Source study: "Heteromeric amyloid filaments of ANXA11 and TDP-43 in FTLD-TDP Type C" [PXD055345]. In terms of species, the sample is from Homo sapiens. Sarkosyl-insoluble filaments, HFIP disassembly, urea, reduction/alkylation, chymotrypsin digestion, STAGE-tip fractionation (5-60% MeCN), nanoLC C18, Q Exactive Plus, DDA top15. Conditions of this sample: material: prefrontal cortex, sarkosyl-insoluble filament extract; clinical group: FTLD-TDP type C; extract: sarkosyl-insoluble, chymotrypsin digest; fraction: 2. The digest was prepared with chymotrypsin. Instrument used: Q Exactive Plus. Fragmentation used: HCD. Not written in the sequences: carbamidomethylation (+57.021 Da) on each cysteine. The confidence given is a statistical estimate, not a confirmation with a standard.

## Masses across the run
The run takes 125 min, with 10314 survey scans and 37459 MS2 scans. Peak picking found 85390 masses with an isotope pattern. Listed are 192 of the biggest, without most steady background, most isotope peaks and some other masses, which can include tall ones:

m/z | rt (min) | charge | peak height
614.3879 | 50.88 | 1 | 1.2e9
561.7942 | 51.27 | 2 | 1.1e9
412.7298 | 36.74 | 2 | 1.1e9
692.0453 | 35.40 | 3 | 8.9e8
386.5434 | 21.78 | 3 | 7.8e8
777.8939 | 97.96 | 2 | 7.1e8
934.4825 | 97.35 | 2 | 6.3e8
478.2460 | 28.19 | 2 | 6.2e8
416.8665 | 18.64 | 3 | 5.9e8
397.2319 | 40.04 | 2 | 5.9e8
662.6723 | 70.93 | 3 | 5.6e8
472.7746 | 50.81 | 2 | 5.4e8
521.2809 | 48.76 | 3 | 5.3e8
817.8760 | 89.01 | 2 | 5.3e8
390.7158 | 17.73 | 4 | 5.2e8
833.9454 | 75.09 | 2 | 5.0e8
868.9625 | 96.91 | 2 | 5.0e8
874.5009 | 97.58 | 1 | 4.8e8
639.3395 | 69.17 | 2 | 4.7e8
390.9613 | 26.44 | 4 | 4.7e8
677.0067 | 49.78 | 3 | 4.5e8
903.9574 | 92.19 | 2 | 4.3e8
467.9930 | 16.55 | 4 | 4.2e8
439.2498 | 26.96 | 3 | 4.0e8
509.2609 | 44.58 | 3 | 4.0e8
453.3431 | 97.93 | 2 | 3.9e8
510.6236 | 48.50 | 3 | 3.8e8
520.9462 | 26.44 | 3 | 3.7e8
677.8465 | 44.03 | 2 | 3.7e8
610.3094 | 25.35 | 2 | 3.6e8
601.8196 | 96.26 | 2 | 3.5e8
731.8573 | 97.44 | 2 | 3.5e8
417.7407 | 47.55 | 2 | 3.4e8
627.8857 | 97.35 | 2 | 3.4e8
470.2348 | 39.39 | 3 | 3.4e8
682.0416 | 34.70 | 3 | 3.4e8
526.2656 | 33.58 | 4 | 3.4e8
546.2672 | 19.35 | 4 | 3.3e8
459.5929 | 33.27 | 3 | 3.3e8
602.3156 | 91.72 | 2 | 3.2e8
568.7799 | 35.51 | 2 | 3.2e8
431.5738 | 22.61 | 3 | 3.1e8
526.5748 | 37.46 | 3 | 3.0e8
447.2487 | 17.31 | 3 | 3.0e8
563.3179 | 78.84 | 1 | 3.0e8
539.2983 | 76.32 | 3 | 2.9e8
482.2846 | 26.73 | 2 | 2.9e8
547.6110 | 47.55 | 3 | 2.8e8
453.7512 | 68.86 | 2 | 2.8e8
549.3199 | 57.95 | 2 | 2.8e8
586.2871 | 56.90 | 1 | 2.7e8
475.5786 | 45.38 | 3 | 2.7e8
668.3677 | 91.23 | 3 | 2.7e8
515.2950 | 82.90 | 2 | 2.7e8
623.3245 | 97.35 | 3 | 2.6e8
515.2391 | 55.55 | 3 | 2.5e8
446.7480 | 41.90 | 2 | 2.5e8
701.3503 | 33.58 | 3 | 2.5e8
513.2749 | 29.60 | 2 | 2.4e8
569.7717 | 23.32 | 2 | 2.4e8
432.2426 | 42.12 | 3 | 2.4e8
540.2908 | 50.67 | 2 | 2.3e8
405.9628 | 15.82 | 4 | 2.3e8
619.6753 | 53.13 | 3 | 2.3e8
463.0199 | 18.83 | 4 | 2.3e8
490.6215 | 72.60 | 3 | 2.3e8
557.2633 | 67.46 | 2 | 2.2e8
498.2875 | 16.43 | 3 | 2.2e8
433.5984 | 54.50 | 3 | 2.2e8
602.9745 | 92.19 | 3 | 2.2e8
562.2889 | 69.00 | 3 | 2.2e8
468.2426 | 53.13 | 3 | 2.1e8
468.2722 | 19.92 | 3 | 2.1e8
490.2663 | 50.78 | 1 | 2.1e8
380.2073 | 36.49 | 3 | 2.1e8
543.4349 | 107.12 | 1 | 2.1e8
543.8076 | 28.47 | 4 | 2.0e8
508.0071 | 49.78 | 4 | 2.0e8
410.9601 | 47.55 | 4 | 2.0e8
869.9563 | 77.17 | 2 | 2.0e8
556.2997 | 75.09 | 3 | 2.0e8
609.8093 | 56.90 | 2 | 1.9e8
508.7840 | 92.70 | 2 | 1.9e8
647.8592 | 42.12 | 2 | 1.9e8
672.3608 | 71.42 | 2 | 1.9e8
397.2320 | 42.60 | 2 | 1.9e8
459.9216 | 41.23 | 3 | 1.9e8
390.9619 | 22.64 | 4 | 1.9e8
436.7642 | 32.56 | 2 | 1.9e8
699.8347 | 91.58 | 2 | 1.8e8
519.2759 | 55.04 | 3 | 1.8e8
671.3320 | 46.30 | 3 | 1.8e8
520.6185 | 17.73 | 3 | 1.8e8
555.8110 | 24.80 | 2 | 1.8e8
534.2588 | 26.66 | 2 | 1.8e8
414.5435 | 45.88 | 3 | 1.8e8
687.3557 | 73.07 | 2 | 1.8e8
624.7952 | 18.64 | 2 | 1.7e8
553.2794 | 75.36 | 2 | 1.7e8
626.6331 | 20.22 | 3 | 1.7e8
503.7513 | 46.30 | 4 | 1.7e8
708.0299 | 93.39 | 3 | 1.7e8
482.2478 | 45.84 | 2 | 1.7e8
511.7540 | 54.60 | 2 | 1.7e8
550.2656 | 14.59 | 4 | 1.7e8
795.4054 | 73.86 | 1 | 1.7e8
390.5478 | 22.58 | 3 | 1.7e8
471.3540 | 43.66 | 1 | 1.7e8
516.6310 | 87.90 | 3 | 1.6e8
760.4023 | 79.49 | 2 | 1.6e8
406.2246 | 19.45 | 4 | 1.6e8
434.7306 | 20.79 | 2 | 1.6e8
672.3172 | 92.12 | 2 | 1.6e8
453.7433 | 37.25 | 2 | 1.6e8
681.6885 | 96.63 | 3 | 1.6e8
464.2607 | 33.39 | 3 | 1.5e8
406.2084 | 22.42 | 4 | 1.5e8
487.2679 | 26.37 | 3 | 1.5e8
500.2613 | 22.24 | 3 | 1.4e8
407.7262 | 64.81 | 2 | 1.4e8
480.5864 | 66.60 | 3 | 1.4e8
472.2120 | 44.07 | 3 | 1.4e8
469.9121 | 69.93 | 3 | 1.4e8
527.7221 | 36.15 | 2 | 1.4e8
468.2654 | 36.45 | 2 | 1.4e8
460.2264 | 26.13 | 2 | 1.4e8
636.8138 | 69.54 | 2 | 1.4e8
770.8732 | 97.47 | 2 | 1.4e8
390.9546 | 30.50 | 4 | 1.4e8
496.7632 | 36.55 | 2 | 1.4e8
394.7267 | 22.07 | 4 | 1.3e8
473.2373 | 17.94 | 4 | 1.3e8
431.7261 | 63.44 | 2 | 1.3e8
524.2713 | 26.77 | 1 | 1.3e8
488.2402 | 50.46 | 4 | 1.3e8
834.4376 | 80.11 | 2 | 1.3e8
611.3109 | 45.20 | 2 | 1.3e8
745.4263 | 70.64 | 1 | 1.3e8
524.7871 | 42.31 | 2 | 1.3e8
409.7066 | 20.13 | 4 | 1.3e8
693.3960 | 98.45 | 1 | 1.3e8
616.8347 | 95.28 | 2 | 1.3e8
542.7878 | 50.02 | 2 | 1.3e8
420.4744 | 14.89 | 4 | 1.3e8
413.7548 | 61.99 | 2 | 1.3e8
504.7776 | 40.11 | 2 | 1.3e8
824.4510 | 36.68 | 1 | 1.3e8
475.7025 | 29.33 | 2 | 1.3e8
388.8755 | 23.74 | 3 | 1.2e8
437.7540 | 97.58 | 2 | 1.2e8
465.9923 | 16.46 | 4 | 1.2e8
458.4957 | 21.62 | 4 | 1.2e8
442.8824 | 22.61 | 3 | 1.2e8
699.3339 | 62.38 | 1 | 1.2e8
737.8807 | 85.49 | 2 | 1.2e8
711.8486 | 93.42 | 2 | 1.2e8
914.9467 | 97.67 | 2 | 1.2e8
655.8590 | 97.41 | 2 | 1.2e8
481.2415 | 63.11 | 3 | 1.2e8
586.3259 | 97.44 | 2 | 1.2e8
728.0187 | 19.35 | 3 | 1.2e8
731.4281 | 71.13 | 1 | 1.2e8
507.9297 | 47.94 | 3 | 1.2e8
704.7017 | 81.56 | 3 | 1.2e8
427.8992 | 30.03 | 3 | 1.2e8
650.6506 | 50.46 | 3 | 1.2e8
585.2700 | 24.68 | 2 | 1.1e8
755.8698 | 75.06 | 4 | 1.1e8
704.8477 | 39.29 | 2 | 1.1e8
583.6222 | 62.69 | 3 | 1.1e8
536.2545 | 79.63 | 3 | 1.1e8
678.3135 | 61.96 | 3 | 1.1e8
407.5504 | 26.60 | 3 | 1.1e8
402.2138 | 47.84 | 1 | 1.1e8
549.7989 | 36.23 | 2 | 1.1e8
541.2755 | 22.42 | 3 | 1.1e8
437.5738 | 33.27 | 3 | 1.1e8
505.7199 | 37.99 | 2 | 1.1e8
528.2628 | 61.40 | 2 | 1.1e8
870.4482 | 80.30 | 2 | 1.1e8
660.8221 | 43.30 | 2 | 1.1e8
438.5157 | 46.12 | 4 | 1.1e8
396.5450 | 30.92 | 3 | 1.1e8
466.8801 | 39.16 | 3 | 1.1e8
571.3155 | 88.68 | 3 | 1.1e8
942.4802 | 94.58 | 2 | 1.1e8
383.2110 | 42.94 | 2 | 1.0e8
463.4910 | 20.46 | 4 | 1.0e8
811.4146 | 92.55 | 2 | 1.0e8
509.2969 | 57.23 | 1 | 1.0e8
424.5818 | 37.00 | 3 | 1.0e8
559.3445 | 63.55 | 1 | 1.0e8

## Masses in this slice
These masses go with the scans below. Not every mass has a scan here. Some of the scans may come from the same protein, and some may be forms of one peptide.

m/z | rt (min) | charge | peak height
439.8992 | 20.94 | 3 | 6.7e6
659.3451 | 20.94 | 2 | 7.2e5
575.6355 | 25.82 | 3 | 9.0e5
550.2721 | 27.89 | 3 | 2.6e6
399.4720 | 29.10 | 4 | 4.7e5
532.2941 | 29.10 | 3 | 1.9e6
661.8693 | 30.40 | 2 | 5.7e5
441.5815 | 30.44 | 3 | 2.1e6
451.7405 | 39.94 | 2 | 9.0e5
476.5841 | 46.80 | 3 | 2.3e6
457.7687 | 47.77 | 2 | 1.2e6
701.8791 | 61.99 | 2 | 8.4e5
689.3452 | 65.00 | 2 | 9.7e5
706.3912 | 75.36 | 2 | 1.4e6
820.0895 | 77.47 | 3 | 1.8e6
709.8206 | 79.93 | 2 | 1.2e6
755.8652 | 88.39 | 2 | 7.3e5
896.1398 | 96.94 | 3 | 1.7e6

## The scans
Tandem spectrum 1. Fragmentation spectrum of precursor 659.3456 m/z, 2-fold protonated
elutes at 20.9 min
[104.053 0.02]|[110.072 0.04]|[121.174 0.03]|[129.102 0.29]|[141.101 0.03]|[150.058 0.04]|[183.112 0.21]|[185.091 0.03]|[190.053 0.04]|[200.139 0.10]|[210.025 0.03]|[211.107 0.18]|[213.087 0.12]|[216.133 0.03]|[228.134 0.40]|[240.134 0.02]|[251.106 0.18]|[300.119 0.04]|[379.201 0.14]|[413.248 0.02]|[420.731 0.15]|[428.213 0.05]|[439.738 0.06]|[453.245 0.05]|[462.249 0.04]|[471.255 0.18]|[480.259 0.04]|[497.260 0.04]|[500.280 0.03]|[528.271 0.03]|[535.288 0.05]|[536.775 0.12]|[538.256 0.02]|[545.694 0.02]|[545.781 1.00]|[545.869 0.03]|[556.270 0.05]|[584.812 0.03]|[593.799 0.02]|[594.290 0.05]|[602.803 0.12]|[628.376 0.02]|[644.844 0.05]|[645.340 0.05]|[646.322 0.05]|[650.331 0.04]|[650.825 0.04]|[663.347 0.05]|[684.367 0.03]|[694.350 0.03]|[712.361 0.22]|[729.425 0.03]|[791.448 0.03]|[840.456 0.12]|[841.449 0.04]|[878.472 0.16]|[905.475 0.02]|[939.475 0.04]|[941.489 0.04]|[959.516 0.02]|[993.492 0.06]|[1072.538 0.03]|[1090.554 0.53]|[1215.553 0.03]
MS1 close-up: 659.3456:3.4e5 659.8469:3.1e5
Ion assignments: y1 +M (150.058); y2 +T (251.106); y3 +K (379.201); y5 +GV (535.288); y6 +Q (663.347); y7 +K (791.448); y8 +S (878.472); y8^2 (439.738); y9 +D (993.492); y9^2 (497.260); y10 +P (1090.554); y10^2 (545.781); y11^2 +N (602.803); b2 +LN (228.134); b9 (939.475); b11^2 +KT (584.812); y6-18 (645.340); y6-17 (646.322); y10-18 (1072.538); y10-18^2 (536.775); y11-18^2 (593.799); y11-17^2 (594.290); b2-17 (211.107); a2 (200.139); p-18^2 (650.331); p-17^2 (650.825); internal-PD-28 (185.091); internal-PD (213.087); internal-SK (216.133); internal-PDS (300.119); internal-KQGV (413.248); internal-PDSK (428.213); internal-PDSKQ (556.270); Imm-M (104.053)
Interpretation: LNPDSKQGVKTM (99%)
Source protein: Tight junction protein 1 (TJP1, Q07157)

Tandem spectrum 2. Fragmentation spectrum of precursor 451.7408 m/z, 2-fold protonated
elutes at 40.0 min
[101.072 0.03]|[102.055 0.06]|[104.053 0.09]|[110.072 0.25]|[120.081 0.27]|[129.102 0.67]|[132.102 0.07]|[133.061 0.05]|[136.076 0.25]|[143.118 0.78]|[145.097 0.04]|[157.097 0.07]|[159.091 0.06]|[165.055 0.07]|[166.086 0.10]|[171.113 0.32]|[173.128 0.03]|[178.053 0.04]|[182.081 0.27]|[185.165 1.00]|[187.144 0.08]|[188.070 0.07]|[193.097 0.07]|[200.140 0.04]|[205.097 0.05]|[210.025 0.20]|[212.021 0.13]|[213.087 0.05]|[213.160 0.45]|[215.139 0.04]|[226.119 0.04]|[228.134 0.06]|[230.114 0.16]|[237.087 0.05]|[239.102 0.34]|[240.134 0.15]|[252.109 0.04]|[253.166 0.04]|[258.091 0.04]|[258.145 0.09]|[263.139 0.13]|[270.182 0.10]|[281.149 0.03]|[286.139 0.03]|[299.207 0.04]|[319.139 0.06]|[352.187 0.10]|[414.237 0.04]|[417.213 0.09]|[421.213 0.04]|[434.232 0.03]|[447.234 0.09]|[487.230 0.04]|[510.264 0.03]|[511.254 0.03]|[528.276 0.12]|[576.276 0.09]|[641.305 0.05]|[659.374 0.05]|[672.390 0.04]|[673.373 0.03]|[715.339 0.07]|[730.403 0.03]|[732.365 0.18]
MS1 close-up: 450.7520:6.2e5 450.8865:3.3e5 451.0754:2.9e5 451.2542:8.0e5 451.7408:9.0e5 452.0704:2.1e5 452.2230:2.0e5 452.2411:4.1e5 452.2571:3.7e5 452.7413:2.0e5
Ion assignments: y1 +W (205.097); y2 +N (319.139); y3 +K (447.234); y4 +E (576.276); y6 +GV (732.365); b2 +AV (171.113); b3 +G (228.134); y6-17 (715.339); a2 (143.118); a3 (200.140); internal-GVE (286.139); internal-GVEK (414.237); Imm-E (102.055); Imm-W (159.091)
Interpretation: AVGVEKNW (95%)
Source protein: Zinc finger C3HC-type protein 1 (ZC3HC1, Q86WB0)

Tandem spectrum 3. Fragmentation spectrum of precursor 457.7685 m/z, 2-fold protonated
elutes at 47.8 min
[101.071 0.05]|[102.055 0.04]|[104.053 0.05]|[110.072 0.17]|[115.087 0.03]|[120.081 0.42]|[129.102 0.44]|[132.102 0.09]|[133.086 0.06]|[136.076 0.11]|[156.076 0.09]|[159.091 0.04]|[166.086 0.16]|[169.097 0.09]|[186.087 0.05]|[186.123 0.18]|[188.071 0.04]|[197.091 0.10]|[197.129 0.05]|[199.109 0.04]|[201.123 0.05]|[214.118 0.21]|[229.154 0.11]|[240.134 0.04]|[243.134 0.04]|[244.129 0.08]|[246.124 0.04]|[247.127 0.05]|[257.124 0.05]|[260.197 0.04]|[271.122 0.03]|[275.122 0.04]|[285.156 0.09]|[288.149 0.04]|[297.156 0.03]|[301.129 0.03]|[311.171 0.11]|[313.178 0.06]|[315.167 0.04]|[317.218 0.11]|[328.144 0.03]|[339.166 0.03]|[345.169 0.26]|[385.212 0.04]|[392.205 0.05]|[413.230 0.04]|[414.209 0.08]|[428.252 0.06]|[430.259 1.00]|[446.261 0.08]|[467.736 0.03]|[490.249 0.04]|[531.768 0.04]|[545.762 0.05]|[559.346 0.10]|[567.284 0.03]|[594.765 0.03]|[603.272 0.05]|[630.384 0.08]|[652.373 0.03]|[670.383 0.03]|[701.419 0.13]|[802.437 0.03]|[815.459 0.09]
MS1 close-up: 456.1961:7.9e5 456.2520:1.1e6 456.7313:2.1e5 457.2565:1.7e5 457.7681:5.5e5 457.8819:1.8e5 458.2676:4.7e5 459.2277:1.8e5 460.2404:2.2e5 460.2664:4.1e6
Ion assignments: y1 +L (132.102); y2 +K (260.197); y3 +G (317.218); y4 +E (446.261); y5 +L (559.346); y6 +A (630.384); y7 +A (701.419); y8 +N (815.459); b2 +VN (214.118); b3 +A (285.156); y4-18 (428.252); b2-17 (197.091); b4-17 (339.166); a2 (186.123); internal-NAA (257.124); internal-EGK-18 (297.156); internal-EGK (315.167); Imm-E (102.055)
Interpretation: VNAALEGKL (99%)
Source protein: von Willebrand factor A domain-containing protein 8 (VWA8, A3KMH1)

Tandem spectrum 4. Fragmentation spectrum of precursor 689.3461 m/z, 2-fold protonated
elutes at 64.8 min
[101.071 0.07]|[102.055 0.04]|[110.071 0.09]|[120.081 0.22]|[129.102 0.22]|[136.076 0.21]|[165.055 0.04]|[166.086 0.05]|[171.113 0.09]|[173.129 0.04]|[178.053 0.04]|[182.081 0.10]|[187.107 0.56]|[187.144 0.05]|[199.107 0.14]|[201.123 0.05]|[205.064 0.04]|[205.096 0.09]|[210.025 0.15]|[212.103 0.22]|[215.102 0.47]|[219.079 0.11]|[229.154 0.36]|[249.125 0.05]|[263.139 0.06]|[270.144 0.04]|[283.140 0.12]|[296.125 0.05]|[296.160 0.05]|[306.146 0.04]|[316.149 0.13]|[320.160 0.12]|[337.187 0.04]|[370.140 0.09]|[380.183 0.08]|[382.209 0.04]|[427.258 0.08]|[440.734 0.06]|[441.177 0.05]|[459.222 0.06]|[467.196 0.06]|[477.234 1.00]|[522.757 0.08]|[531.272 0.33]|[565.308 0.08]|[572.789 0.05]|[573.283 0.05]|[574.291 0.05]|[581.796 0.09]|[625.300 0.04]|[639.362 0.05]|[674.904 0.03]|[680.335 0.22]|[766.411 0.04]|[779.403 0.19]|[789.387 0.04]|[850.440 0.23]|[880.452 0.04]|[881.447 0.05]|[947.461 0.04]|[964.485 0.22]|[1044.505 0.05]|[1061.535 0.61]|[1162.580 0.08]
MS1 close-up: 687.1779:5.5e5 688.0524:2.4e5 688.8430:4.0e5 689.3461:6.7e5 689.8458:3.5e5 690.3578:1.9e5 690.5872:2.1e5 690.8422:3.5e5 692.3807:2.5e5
Ion assignments: y1 +Y (182.081); y2 +N (296.125); y4 +RL (565.308); y5 +D (680.335); y6 +V (779.403); y7 +A (850.440); y8 +N (964.485); y9 +P (1061.535); y9^2 (531.272); y10 +T (1162.580); y10^2 (581.796); b2 +DV (215.102); b3 +T (316.149); y8-17 (947.461); y9-17 (1044.505); y9-17^2 (522.757); y10-18^2 (572.789); y10-17^2 (573.283); a2 (187.107); internal-AV (171.113); internal-VT-28 (173.129); internal-TP (199.107); internal-VT (201.123); internal-PN (212.103); internal-PNA (283.140); internal-PNAV (382.209); Imm-Y (136.076)
Interpretation: DVTPNAVDRLNY selected as M+1 (99%)
Source protein: Tight junction protein 1 (TJP1, Q07157)

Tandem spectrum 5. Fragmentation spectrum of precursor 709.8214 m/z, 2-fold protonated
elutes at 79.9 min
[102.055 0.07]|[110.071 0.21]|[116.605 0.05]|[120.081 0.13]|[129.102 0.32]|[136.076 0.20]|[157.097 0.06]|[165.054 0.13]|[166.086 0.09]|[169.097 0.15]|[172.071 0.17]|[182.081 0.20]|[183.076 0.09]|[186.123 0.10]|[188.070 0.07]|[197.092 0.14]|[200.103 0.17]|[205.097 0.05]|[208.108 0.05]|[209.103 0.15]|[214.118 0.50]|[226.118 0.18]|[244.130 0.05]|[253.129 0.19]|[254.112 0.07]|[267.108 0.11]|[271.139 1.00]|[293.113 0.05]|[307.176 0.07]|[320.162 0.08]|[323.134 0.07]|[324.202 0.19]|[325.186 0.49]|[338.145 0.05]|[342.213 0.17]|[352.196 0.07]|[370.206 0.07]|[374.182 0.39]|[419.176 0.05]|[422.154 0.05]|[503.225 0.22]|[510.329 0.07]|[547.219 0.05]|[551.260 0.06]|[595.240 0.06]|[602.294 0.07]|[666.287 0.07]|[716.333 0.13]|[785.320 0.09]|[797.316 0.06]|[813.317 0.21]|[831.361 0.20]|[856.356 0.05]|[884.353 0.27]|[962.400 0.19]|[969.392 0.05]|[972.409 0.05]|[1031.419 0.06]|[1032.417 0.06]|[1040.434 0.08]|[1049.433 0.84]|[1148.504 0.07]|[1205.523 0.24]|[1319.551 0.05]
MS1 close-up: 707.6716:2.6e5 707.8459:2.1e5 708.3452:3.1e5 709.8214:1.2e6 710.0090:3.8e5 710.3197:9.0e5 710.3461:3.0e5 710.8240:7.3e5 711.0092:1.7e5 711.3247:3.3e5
Ion assignments: y1 +F (166.086); y3 +HA (374.182); y4 +E (503.225); y5 +V (602.294); y6 +N (716.333); y7 +D (831.361); y8 +M (962.400); y9 +S (1049.433); y10 +V (1148.504); y11 +G (1205.523); b2 +VN (214.118); b3 +G (271.139); b4 +V (370.206); y9-18 (1031.419); y9-17 (1032.417); b2-17 (197.092); b3-18 (253.129); b3-17 (254.112); b4-18 (352.196); a2 (186.123); a4 (342.213); internal-GV-28 (129.102); internal-GV (157.097); internal-NG (172.071); internal-HA (209.103); internal-GVS-18 (226.118); internal-GVS (244.130); internal-EH (267.108); internal-EHA (338.145); Imm-E (102.055); Imm-H (110.071); Imm-F (120.081)
Interpretation: VNGVSMDNVEHAF (99%)
Source protein: Tight junction protein 1 (TJP1, Q07157)

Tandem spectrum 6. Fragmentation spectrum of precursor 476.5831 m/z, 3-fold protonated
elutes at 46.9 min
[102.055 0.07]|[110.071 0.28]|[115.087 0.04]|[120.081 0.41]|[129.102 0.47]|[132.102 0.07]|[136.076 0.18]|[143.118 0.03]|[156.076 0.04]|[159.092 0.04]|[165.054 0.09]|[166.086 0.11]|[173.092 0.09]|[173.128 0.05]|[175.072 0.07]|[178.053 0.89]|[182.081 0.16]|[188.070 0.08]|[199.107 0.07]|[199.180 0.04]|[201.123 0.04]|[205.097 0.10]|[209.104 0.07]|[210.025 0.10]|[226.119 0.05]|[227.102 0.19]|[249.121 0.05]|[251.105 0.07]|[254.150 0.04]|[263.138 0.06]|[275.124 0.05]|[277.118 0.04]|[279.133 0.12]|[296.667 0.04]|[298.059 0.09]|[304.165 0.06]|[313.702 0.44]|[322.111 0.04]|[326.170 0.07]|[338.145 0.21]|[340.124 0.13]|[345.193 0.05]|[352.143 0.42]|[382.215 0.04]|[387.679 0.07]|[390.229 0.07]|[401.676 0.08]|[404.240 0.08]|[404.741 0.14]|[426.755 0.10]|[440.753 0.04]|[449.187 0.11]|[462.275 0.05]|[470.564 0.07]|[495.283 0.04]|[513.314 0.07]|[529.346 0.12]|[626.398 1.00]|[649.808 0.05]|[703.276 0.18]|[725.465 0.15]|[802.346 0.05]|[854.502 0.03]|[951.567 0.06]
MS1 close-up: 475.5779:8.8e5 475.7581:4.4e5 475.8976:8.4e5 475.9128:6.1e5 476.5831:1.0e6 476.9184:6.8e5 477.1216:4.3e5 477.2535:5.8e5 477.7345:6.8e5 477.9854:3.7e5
Ion assignments: y1 +L (132.102); y4 +QRI (529.346); y5 +P (626.398); y5^2 (313.702); y6 +V (725.465); y7 +E (854.502); y8 +P (951.567); b3 +DSH (340.124); b6 +HPE (703.276); b6^2 (352.143); b7 +V (802.346); b7^2 (401.676); b3-18 (322.111); a2 (175.072); internal-PEV (326.170); Imm-E (102.055); Imm-H (110.071)
Interpretation: DSHHPEVPQRIL (99%)
Source protein: Protein deacetylase HDAC6 (HDAC6, Q9UBN7)

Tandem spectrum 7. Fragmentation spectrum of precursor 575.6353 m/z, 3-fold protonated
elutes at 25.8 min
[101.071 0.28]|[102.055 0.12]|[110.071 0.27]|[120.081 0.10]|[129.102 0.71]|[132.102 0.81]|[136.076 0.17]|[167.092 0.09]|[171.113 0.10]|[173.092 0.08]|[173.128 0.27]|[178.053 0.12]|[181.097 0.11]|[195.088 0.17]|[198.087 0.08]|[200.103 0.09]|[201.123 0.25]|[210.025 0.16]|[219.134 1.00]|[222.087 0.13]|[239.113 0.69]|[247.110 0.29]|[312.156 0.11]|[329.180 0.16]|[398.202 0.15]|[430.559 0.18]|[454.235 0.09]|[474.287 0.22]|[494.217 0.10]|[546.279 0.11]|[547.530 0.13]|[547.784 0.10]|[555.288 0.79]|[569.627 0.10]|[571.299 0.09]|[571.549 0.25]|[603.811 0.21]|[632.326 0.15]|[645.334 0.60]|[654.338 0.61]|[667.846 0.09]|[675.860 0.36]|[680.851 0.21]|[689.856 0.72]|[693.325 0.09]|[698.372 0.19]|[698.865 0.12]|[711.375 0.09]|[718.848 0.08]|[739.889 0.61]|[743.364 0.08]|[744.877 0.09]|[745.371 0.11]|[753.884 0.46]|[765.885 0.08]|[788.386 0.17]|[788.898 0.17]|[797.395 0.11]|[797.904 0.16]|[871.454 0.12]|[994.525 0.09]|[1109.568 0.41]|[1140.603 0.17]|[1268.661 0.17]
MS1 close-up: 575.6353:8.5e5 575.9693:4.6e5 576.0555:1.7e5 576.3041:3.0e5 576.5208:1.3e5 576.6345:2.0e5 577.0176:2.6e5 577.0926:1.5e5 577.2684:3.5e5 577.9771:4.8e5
Ion assignments: y1 +L (132.102); y2 +S (219.134); b2 +TH (239.113); b9 (1109.568); b9^2 (555.288); b10^2 +P (603.811); b11^2 +T (654.338); b12^2 +A (689.856); b13^2 +Q (753.884); b14^2 +S (797.395); y2-18 (201.123); y3-18 (329.180); b9-18^2 (546.279); b11-18^2 (645.334); b12-18^2 (680.851); b13-18^2 (744.877); b13-17^2 (745.371); p-18^3 (569.627); internal-TA (173.092); internal-AQ (200.103); internal-PTAQ (398.202); Imm-Q (101.071); Imm-E (102.055); Imm-H (110.071)
Interpretation: THKLRETQDPTAQSL (99%)
Source protein: von Willebrand factor A domain-containing protein 8 (VWA8, A3KMH1)

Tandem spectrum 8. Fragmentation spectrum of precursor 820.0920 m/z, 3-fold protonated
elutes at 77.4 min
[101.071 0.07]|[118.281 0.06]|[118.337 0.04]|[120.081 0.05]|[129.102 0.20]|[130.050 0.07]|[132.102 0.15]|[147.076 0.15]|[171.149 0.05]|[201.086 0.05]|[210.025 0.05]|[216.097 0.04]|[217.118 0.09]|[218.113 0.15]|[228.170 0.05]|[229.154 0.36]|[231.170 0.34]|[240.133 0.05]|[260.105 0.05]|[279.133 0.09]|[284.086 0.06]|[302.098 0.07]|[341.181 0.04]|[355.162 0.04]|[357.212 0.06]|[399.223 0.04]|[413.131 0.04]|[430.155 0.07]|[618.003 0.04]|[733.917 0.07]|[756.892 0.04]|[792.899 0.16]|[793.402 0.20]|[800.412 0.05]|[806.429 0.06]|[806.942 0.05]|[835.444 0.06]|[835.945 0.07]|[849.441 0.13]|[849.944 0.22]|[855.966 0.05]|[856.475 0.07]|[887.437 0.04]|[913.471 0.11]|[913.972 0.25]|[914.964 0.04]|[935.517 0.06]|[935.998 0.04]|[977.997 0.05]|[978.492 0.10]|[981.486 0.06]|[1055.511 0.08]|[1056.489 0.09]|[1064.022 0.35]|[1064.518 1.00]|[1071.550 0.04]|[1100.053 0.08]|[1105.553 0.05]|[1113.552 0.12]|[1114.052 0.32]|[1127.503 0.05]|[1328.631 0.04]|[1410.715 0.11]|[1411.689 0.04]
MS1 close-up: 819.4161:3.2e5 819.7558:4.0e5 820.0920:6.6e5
Ion assignments: y1 +L (132.102); y2 +V (231.170); b2 +VK (228.170); b3 +E (357.212); b7 (800.412); b8 +S (887.437); b15^2 (792.899); b16^2 +I (849.441); b17^2 +Q (913.471); b18^2 +E (977.997); b20^2 +GD (1064.022); b21^2 +V (1113.552); b20-17^2 (1055.511); internal-EGD-18 (284.086); internal-EGD (302.098); internal-QEGD (430.155); Imm-Q (101.071); b15^2+i (793.402); b16^2+i (849.944); b17^2+i (913.972); b18^2+i (978.492); b20^2+i (1064.518); b21^2+i (1114.052)
Interpretation: VKEISQDSLAARDGNIQEGDVVL selected as M+2 (98%)
Source protein: Tight junction protein 1 (TJP1, Q07157)

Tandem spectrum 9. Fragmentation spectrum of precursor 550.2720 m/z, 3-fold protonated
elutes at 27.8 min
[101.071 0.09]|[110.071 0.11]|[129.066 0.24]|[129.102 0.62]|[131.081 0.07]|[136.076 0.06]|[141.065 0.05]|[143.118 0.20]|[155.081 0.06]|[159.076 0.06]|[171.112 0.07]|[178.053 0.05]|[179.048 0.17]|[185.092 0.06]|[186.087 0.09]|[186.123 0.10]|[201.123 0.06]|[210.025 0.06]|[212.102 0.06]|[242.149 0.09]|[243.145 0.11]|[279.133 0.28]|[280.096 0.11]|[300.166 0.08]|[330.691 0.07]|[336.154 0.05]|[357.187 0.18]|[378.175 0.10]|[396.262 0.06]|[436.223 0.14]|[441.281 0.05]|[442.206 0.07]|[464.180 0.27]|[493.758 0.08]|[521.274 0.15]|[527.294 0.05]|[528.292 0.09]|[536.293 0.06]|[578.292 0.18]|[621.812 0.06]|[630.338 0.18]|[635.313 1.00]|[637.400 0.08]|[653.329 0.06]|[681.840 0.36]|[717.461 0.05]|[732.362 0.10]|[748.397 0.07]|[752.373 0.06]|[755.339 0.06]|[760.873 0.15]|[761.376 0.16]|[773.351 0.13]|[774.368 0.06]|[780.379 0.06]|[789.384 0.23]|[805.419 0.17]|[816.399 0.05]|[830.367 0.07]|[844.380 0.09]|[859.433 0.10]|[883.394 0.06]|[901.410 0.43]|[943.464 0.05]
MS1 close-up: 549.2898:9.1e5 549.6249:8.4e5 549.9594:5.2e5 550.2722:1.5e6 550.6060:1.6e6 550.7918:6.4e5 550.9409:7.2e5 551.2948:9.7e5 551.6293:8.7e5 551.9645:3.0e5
Ion assignments: y2 +PY (279.133); y3 +G (336.154); y5 +KG (521.274); y6 +G (578.292); y7 +G (635.313); y8 +L (748.397); y9 +G (805.419); y14^2 (653.329); y15^2 +G (681.840); y16^2 +T (732.362); y17^2 +G (760.873); y18^2 +G (789.384); b2 +AG (129.066); b3 +G (186.087); b9 (773.351); b10 +A (844.380); b11 +G (901.410); y10-17 (859.433); y18-18^2 (780.379); b9-18 (755.339); b9-18^2 (378.175); b11-18 (883.394); b11-18^2 (442.206); a2 (101.071); a10 (816.399); internal-GT-28 (131.081); internal-GT-18 (141.065); internal-GL-28 (143.118); internal-GP (155.081); internal-GT (159.076); internal-GL (171.112); internal-GK (186.123); internal-GGP (212.102); internal-AGL (242.149); internal-GGK (243.145); internal-GGKG (300.166); Imm-Y (136.076); y17^2+i (761.376)
Interpretation: AGGTGGRDTAGLGGKGGPY (99%)
Source protein: von Willebrand factor A domain-containing protein 8 (VWA8, A3KMH1)

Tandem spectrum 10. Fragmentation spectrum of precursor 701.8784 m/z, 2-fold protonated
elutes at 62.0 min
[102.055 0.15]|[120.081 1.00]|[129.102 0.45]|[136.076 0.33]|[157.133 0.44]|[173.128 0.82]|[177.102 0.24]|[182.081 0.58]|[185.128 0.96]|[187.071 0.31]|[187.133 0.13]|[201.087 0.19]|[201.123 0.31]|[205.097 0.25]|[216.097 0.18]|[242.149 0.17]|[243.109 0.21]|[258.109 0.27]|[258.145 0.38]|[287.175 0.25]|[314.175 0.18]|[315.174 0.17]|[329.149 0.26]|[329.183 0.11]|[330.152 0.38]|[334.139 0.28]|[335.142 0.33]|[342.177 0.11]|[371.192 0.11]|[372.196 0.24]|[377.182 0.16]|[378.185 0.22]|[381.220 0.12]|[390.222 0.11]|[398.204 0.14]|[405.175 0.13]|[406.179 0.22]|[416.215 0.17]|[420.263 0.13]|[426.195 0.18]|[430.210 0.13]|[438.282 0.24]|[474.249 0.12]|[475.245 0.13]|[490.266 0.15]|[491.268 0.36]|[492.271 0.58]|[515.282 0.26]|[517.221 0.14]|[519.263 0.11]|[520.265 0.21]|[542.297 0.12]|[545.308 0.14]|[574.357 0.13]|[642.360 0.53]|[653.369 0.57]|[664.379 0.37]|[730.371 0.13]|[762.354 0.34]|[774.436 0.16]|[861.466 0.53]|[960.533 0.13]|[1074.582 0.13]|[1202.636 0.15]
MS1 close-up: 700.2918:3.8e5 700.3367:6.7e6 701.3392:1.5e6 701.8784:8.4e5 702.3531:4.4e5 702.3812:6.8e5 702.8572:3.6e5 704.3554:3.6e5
Ion assignments: y5 (574.357); y7 +AE (774.436); y8 +S (861.466); y9 +V (960.533); y10 +N (1074.582); y12 +GA (1202.636); b2 +SI (201.123); b3 +G (258.145); b4 +A (329.183); b6 +NV (542.297); y2-18 (242.149); b5-17 (426.195); a2 (173.128); Imm-E (102.055)
Interpretation: SIGANVSAEKVSQL (99%)
Source protein: von Willebrand factor A domain-containing protein 8 (VWA8, A3KMH1)

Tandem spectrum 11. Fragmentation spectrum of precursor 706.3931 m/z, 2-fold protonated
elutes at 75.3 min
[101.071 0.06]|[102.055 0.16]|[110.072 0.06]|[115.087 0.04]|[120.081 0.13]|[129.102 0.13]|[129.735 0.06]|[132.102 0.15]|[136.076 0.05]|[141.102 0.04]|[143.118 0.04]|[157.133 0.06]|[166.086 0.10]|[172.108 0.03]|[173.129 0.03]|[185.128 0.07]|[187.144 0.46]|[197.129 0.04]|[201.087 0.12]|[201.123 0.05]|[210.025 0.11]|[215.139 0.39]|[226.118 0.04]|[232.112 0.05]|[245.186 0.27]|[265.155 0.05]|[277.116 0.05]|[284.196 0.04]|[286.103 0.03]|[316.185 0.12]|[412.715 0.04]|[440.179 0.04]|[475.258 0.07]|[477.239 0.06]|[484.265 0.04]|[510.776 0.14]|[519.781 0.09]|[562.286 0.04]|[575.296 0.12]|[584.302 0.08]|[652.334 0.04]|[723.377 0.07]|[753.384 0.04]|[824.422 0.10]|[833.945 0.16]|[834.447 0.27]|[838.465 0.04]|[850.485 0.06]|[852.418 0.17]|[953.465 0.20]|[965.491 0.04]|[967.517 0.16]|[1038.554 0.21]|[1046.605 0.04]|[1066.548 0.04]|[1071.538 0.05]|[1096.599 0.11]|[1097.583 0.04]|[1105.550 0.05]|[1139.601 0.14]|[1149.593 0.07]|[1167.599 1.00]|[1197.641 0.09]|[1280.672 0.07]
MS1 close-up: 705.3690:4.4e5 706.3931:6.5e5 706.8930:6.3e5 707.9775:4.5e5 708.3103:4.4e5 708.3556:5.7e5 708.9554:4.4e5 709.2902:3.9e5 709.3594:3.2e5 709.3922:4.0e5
Ion assignments: y1 +L (132.102); y2 +L (245.186); y10 (1096.599); y11 +T (1197.641); b2 +TL (215.139); b3 +T (316.185); b9 (967.517); b9^2 (484.265); b10 +A (1038.554); b10^2 (519.781); b11 +E (1167.599); b11^2 (584.302); b12 +L (1280.672); b2-18 (197.129); b9-18^2 (475.258); b10-18^2 (510.776); b11-18 (1149.593); b11-18^2 (575.296); a2 (187.144); a11 (1139.601); internal-EA (201.087); Imm-E (102.055)
Interpretation: TLTPRPATEAELL (99%)
Source protein: Protein deacetylase HDAC6 (HDAC6, Q9UBN7)

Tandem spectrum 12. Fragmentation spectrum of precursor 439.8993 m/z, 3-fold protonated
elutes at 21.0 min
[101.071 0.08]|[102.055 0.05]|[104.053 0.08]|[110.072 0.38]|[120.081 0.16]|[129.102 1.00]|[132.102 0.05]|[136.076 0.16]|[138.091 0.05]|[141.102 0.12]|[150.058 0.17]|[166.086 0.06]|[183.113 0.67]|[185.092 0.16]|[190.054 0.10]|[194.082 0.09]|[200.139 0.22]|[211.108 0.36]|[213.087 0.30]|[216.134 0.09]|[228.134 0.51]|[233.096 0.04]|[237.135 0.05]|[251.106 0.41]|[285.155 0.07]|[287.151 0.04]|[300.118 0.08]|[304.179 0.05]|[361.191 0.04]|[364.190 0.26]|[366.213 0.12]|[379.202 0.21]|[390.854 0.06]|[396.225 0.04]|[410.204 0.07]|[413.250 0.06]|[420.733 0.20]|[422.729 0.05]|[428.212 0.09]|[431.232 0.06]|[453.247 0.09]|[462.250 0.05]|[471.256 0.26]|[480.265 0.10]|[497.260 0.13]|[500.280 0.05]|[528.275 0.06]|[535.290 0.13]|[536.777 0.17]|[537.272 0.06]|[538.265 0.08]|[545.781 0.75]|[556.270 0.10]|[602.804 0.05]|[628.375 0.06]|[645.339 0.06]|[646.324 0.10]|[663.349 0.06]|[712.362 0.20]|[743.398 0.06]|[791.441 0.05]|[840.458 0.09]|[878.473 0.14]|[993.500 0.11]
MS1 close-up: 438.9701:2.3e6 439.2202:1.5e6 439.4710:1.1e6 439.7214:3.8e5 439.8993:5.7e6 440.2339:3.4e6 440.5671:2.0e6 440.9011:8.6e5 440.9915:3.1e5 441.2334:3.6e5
Same neutral mass as scan 1, at another charge and at about the same time. Recurring here: that scan's y5, y6, y7, y8, y9, y9^2, y10^2 and y11^2.
Ion assignments: y1 +M (150.058); y2 +T (251.106); y3 +K (379.202); y5 +GV (535.290); y6 +Q (663.349); y7 +K (791.441); y7^2 (396.225); y8 +S (878.473); y9 +D (993.500); y9^2 (497.260); y10^2 +P (545.781); y10^3 (364.190); y11^2 +N (602.804); b2 +LN (228.134); y2-18 (233.096); y3-18 (361.191); y6-18 (645.339); y6-17 (646.324); y8-17^2 (431.232); y10-18^2 (536.777); y10-17^2 (537.272); b2-17 (211.108); a2 (200.139); internal-PD-28 (185.092); internal-PD (213.087); internal-SK (216.134); internal-QGV (285.155); internal-PDS (300.118); internal-KQGV (413.250); internal-PDSK (428.212); internal-PDSKQ (556.270); Imm-Q (101.071); Imm-M (104.053)
Interpretation: LNPDSKQGVKTM (99%)
Source protein: Tight junction protein 1 (TJP1, Q07157)

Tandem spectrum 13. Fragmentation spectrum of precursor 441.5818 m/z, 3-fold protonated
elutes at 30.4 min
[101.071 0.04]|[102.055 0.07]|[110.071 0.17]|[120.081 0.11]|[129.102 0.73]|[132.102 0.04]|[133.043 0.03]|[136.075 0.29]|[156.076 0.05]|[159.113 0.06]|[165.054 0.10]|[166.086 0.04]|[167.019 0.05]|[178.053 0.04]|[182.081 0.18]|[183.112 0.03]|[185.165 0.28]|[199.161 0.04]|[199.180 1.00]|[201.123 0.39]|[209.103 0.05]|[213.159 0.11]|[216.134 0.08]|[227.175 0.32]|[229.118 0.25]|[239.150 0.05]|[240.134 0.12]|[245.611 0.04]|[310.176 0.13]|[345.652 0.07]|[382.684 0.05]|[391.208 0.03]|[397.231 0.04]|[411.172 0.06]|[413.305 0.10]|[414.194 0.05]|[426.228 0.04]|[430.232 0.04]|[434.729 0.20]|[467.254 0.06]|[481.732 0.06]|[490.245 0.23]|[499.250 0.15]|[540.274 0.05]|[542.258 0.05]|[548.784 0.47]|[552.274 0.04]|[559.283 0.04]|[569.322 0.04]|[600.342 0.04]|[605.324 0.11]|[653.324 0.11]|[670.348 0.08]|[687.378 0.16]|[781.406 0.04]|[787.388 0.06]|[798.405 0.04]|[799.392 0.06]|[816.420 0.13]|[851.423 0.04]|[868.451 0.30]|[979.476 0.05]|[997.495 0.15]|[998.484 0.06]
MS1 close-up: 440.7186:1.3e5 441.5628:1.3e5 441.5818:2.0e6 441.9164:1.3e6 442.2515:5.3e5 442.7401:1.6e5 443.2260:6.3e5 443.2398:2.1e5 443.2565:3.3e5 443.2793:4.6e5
Ion assignments: y1 +Y (182.081); y2 +K (310.176); y4 +NQ (552.274); y5 +T (653.324); y7 +SK (868.451); y7^2 (434.729); y8 +E (997.495); y8^2 (499.250); y9^2 +V (548.784); y10^2 +L (605.324); b2 +LL (227.175); y7-17 (851.423); y8-18 (979.476); y8-18^2 (490.245); y9-17^2 (540.274); a2 (199.180); internal-LV-28 (185.165); internal-VE-28 (201.123); internal-LV (213.159); internal-SK (216.134); internal-VE (229.118); Imm-Q (101.071); Imm-E (102.055); Imm-Y (136.075)
Interpretation: LLVESKTNQKY (99%)
Source protein: von Willebrand factor A domain-containing protein 8 (VWA8, A3KMH1)

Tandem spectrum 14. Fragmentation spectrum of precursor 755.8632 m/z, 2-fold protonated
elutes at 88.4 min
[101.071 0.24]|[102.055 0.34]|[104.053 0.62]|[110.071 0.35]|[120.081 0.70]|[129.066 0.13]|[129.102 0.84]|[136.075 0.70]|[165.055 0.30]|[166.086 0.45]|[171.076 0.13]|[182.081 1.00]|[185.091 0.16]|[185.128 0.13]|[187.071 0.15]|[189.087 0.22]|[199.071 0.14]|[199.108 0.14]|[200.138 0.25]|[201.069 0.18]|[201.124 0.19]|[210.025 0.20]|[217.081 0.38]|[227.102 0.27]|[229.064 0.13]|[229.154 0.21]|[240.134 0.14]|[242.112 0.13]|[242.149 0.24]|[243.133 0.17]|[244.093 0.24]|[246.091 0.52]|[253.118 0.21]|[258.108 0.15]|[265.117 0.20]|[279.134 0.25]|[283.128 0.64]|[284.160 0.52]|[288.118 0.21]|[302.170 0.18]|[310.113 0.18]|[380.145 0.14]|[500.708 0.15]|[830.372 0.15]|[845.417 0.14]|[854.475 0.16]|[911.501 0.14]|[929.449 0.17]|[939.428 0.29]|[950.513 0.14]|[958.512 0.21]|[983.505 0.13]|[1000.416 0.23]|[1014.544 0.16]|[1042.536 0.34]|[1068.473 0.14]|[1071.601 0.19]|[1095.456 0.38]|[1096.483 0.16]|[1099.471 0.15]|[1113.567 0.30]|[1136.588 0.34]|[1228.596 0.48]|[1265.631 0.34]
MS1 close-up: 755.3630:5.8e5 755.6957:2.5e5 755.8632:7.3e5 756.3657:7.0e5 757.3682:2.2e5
Ion assignments: y1 +Y (182.081); y2 +T (283.128); y8 (950.513); y10 +GE (1136.588); y11 +E (1265.631); b2 +MN (246.091); b7 (830.372); b8 +V (929.449); b9 +L (1042.536); b10 +A (1113.567); b11 +D (1228.596); y2-18 (265.117); y3-18 (380.145); b2-17 (229.064); internal-ADT (288.118); Imm-E (102.055); Imm-M (104.053); Imm-Y (136.075)
Interpretation: MNEGELRVLADTY (99%)
Source protein: Protein deacetylase HDAC6 (HDAC6, Q9UBN7)

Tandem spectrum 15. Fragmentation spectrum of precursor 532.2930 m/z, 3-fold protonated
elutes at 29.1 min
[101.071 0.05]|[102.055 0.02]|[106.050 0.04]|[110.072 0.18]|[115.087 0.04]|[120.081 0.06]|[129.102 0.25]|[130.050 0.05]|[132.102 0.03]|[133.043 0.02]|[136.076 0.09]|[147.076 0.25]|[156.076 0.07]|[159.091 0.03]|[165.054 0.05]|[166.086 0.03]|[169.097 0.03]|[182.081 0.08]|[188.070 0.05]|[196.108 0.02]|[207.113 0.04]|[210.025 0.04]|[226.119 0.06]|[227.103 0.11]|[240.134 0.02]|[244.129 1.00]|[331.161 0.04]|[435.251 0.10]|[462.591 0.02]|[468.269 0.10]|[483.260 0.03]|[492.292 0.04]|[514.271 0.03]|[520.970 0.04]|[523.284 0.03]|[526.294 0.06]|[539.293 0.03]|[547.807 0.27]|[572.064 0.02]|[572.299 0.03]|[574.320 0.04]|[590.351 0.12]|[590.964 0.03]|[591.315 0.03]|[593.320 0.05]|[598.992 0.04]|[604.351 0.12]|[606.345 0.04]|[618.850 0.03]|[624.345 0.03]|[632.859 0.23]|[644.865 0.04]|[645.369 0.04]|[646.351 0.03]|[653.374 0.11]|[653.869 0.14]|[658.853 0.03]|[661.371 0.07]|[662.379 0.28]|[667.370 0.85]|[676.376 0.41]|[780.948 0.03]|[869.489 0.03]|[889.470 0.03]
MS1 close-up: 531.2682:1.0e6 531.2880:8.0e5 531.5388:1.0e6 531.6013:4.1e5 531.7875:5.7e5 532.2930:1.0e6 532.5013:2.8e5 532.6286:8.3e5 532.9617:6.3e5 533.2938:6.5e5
Ion assignments: y1 +Q (147.076); y2 +P (244.129); y3 +S (331.161); b7 (869.489); b7^2 (435.251); b9^2 +PQ (547.807); b10^2 +L (604.351); b11^2 +G (632.859); b12^2 +S (676.376); y1-17 (130.050); y2-18 (226.119); y2-17 (227.103); y5-18 (483.260); b9-17^2 (539.293); b11-17^2 (624.345); b12-18^2 (667.370); p-18^3 (526.294); Imm-Q (101.071); Imm-E (102.055)
Interpretation: KRRGELEPQLGSPQ (90%)
Source protein: von Willebrand factor A domain-containing protein 8 (VWA8, A3KMH1)

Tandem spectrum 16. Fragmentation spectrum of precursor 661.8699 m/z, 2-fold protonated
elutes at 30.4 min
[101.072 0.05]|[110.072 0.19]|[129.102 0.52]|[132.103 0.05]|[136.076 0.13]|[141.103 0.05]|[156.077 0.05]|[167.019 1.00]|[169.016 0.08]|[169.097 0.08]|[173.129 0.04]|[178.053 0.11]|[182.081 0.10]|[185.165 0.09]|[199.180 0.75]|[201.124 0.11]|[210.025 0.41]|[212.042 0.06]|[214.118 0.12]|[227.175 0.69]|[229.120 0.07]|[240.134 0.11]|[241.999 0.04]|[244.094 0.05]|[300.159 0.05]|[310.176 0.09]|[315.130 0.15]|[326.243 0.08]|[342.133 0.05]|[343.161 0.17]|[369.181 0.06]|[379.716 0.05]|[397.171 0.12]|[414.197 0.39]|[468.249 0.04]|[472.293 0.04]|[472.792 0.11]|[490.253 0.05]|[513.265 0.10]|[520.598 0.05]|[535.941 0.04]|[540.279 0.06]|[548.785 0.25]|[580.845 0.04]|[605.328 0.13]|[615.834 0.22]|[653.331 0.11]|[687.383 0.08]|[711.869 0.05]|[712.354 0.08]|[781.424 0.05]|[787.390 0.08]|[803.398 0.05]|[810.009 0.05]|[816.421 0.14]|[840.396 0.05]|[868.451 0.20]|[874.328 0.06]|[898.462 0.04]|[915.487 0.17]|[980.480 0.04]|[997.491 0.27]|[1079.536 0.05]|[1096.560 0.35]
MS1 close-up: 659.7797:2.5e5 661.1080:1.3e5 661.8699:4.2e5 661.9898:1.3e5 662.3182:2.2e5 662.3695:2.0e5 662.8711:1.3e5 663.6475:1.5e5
Same neutral mass as scan 13, in a different charge state and at about the same time. The peaks in common include scan 13's b2, y1, y2, y7, y8, y9^2 and y10^2.
Ion assignments: y1 +Y (182.081); y2 +K (310.176); y6 (781.424); y7 +S (868.451); y8 +E (997.491); y9 +V (1096.560); y9^2 (548.785); y10^2 +L (605.328); b2 +LL (227.175); b3 +V (326.243); y9-17 (1079.536); a2 (199.180); Imm-Q (101.072); Imm-Y (136.076)
Interpretation: LLVESKTNQKY (99%)
Source protein: von Willebrand factor A domain-containing protein 8 (VWA8, A3KMH1)

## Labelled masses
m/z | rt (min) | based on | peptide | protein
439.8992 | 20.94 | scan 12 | LNPDSKQGVKTM | TJP1
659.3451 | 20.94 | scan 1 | LNPDSKQGVKTM | TJP1
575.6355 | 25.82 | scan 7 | THKLRETQDPTAQSL | VWA8
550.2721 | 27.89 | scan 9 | AGGTGGRDTAGLGGKGGPY | VWA8
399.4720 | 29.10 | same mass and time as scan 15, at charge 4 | KRRGELEPQLGSPQ | VWA8
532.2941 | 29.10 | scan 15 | KRRGELEPQLGSPQ | VWA8
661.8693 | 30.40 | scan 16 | LLVESKTNQKY | VWA8
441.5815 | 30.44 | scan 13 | LLVESKTNQKY | VWA8
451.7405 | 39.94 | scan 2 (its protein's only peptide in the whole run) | AVGVEKNW | ZC3HC1 (rests on one peptide)
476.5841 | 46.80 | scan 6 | DSHHPEVPQRIL | HDAC6
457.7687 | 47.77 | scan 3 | VNAALEGKL | VWA8
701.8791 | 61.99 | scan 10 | SIGANVSAEKVSQL | VWA8
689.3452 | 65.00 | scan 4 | DVTPNAVDRLNY selected as M+1 | TJP1
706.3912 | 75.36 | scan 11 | TLTPRPATEAELL | HDAC6
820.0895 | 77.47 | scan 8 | VKEISQDSLAARDGNIQEGDVVL selected as M+2 | TJP1
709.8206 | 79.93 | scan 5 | VNGVSMDNVEHAF | TJP1
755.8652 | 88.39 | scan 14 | MNEGELRVLADTY | HDAC6
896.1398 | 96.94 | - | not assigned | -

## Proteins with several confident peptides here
- Scans 1, 4, 5, 8 and 12: 4 peptides of Tight junction protein 1 (TJP1, Q07157). These scans cover residues 78-90, 208-230, 707-718 and 728-739 of its 1748 residues.
- Scans 3, 7, 9, 10, 13, 15 and 16: 6 peptides of von Willebrand factor A domain-containing protein 8 (VWA8, A3KMH1). These scans cover residues 280-293, 502-510, 639-653, 1281-1291, 1570-1588 and 1696-1709 of its 1905 residues.
- Scans 6, 11 and 14: 3 peptides of Protein deacetylase HDAC6 (HDAC6, Q9UBN7). These scans cover residues 159-171, 497-508 and 525-537 of its 1215 residues.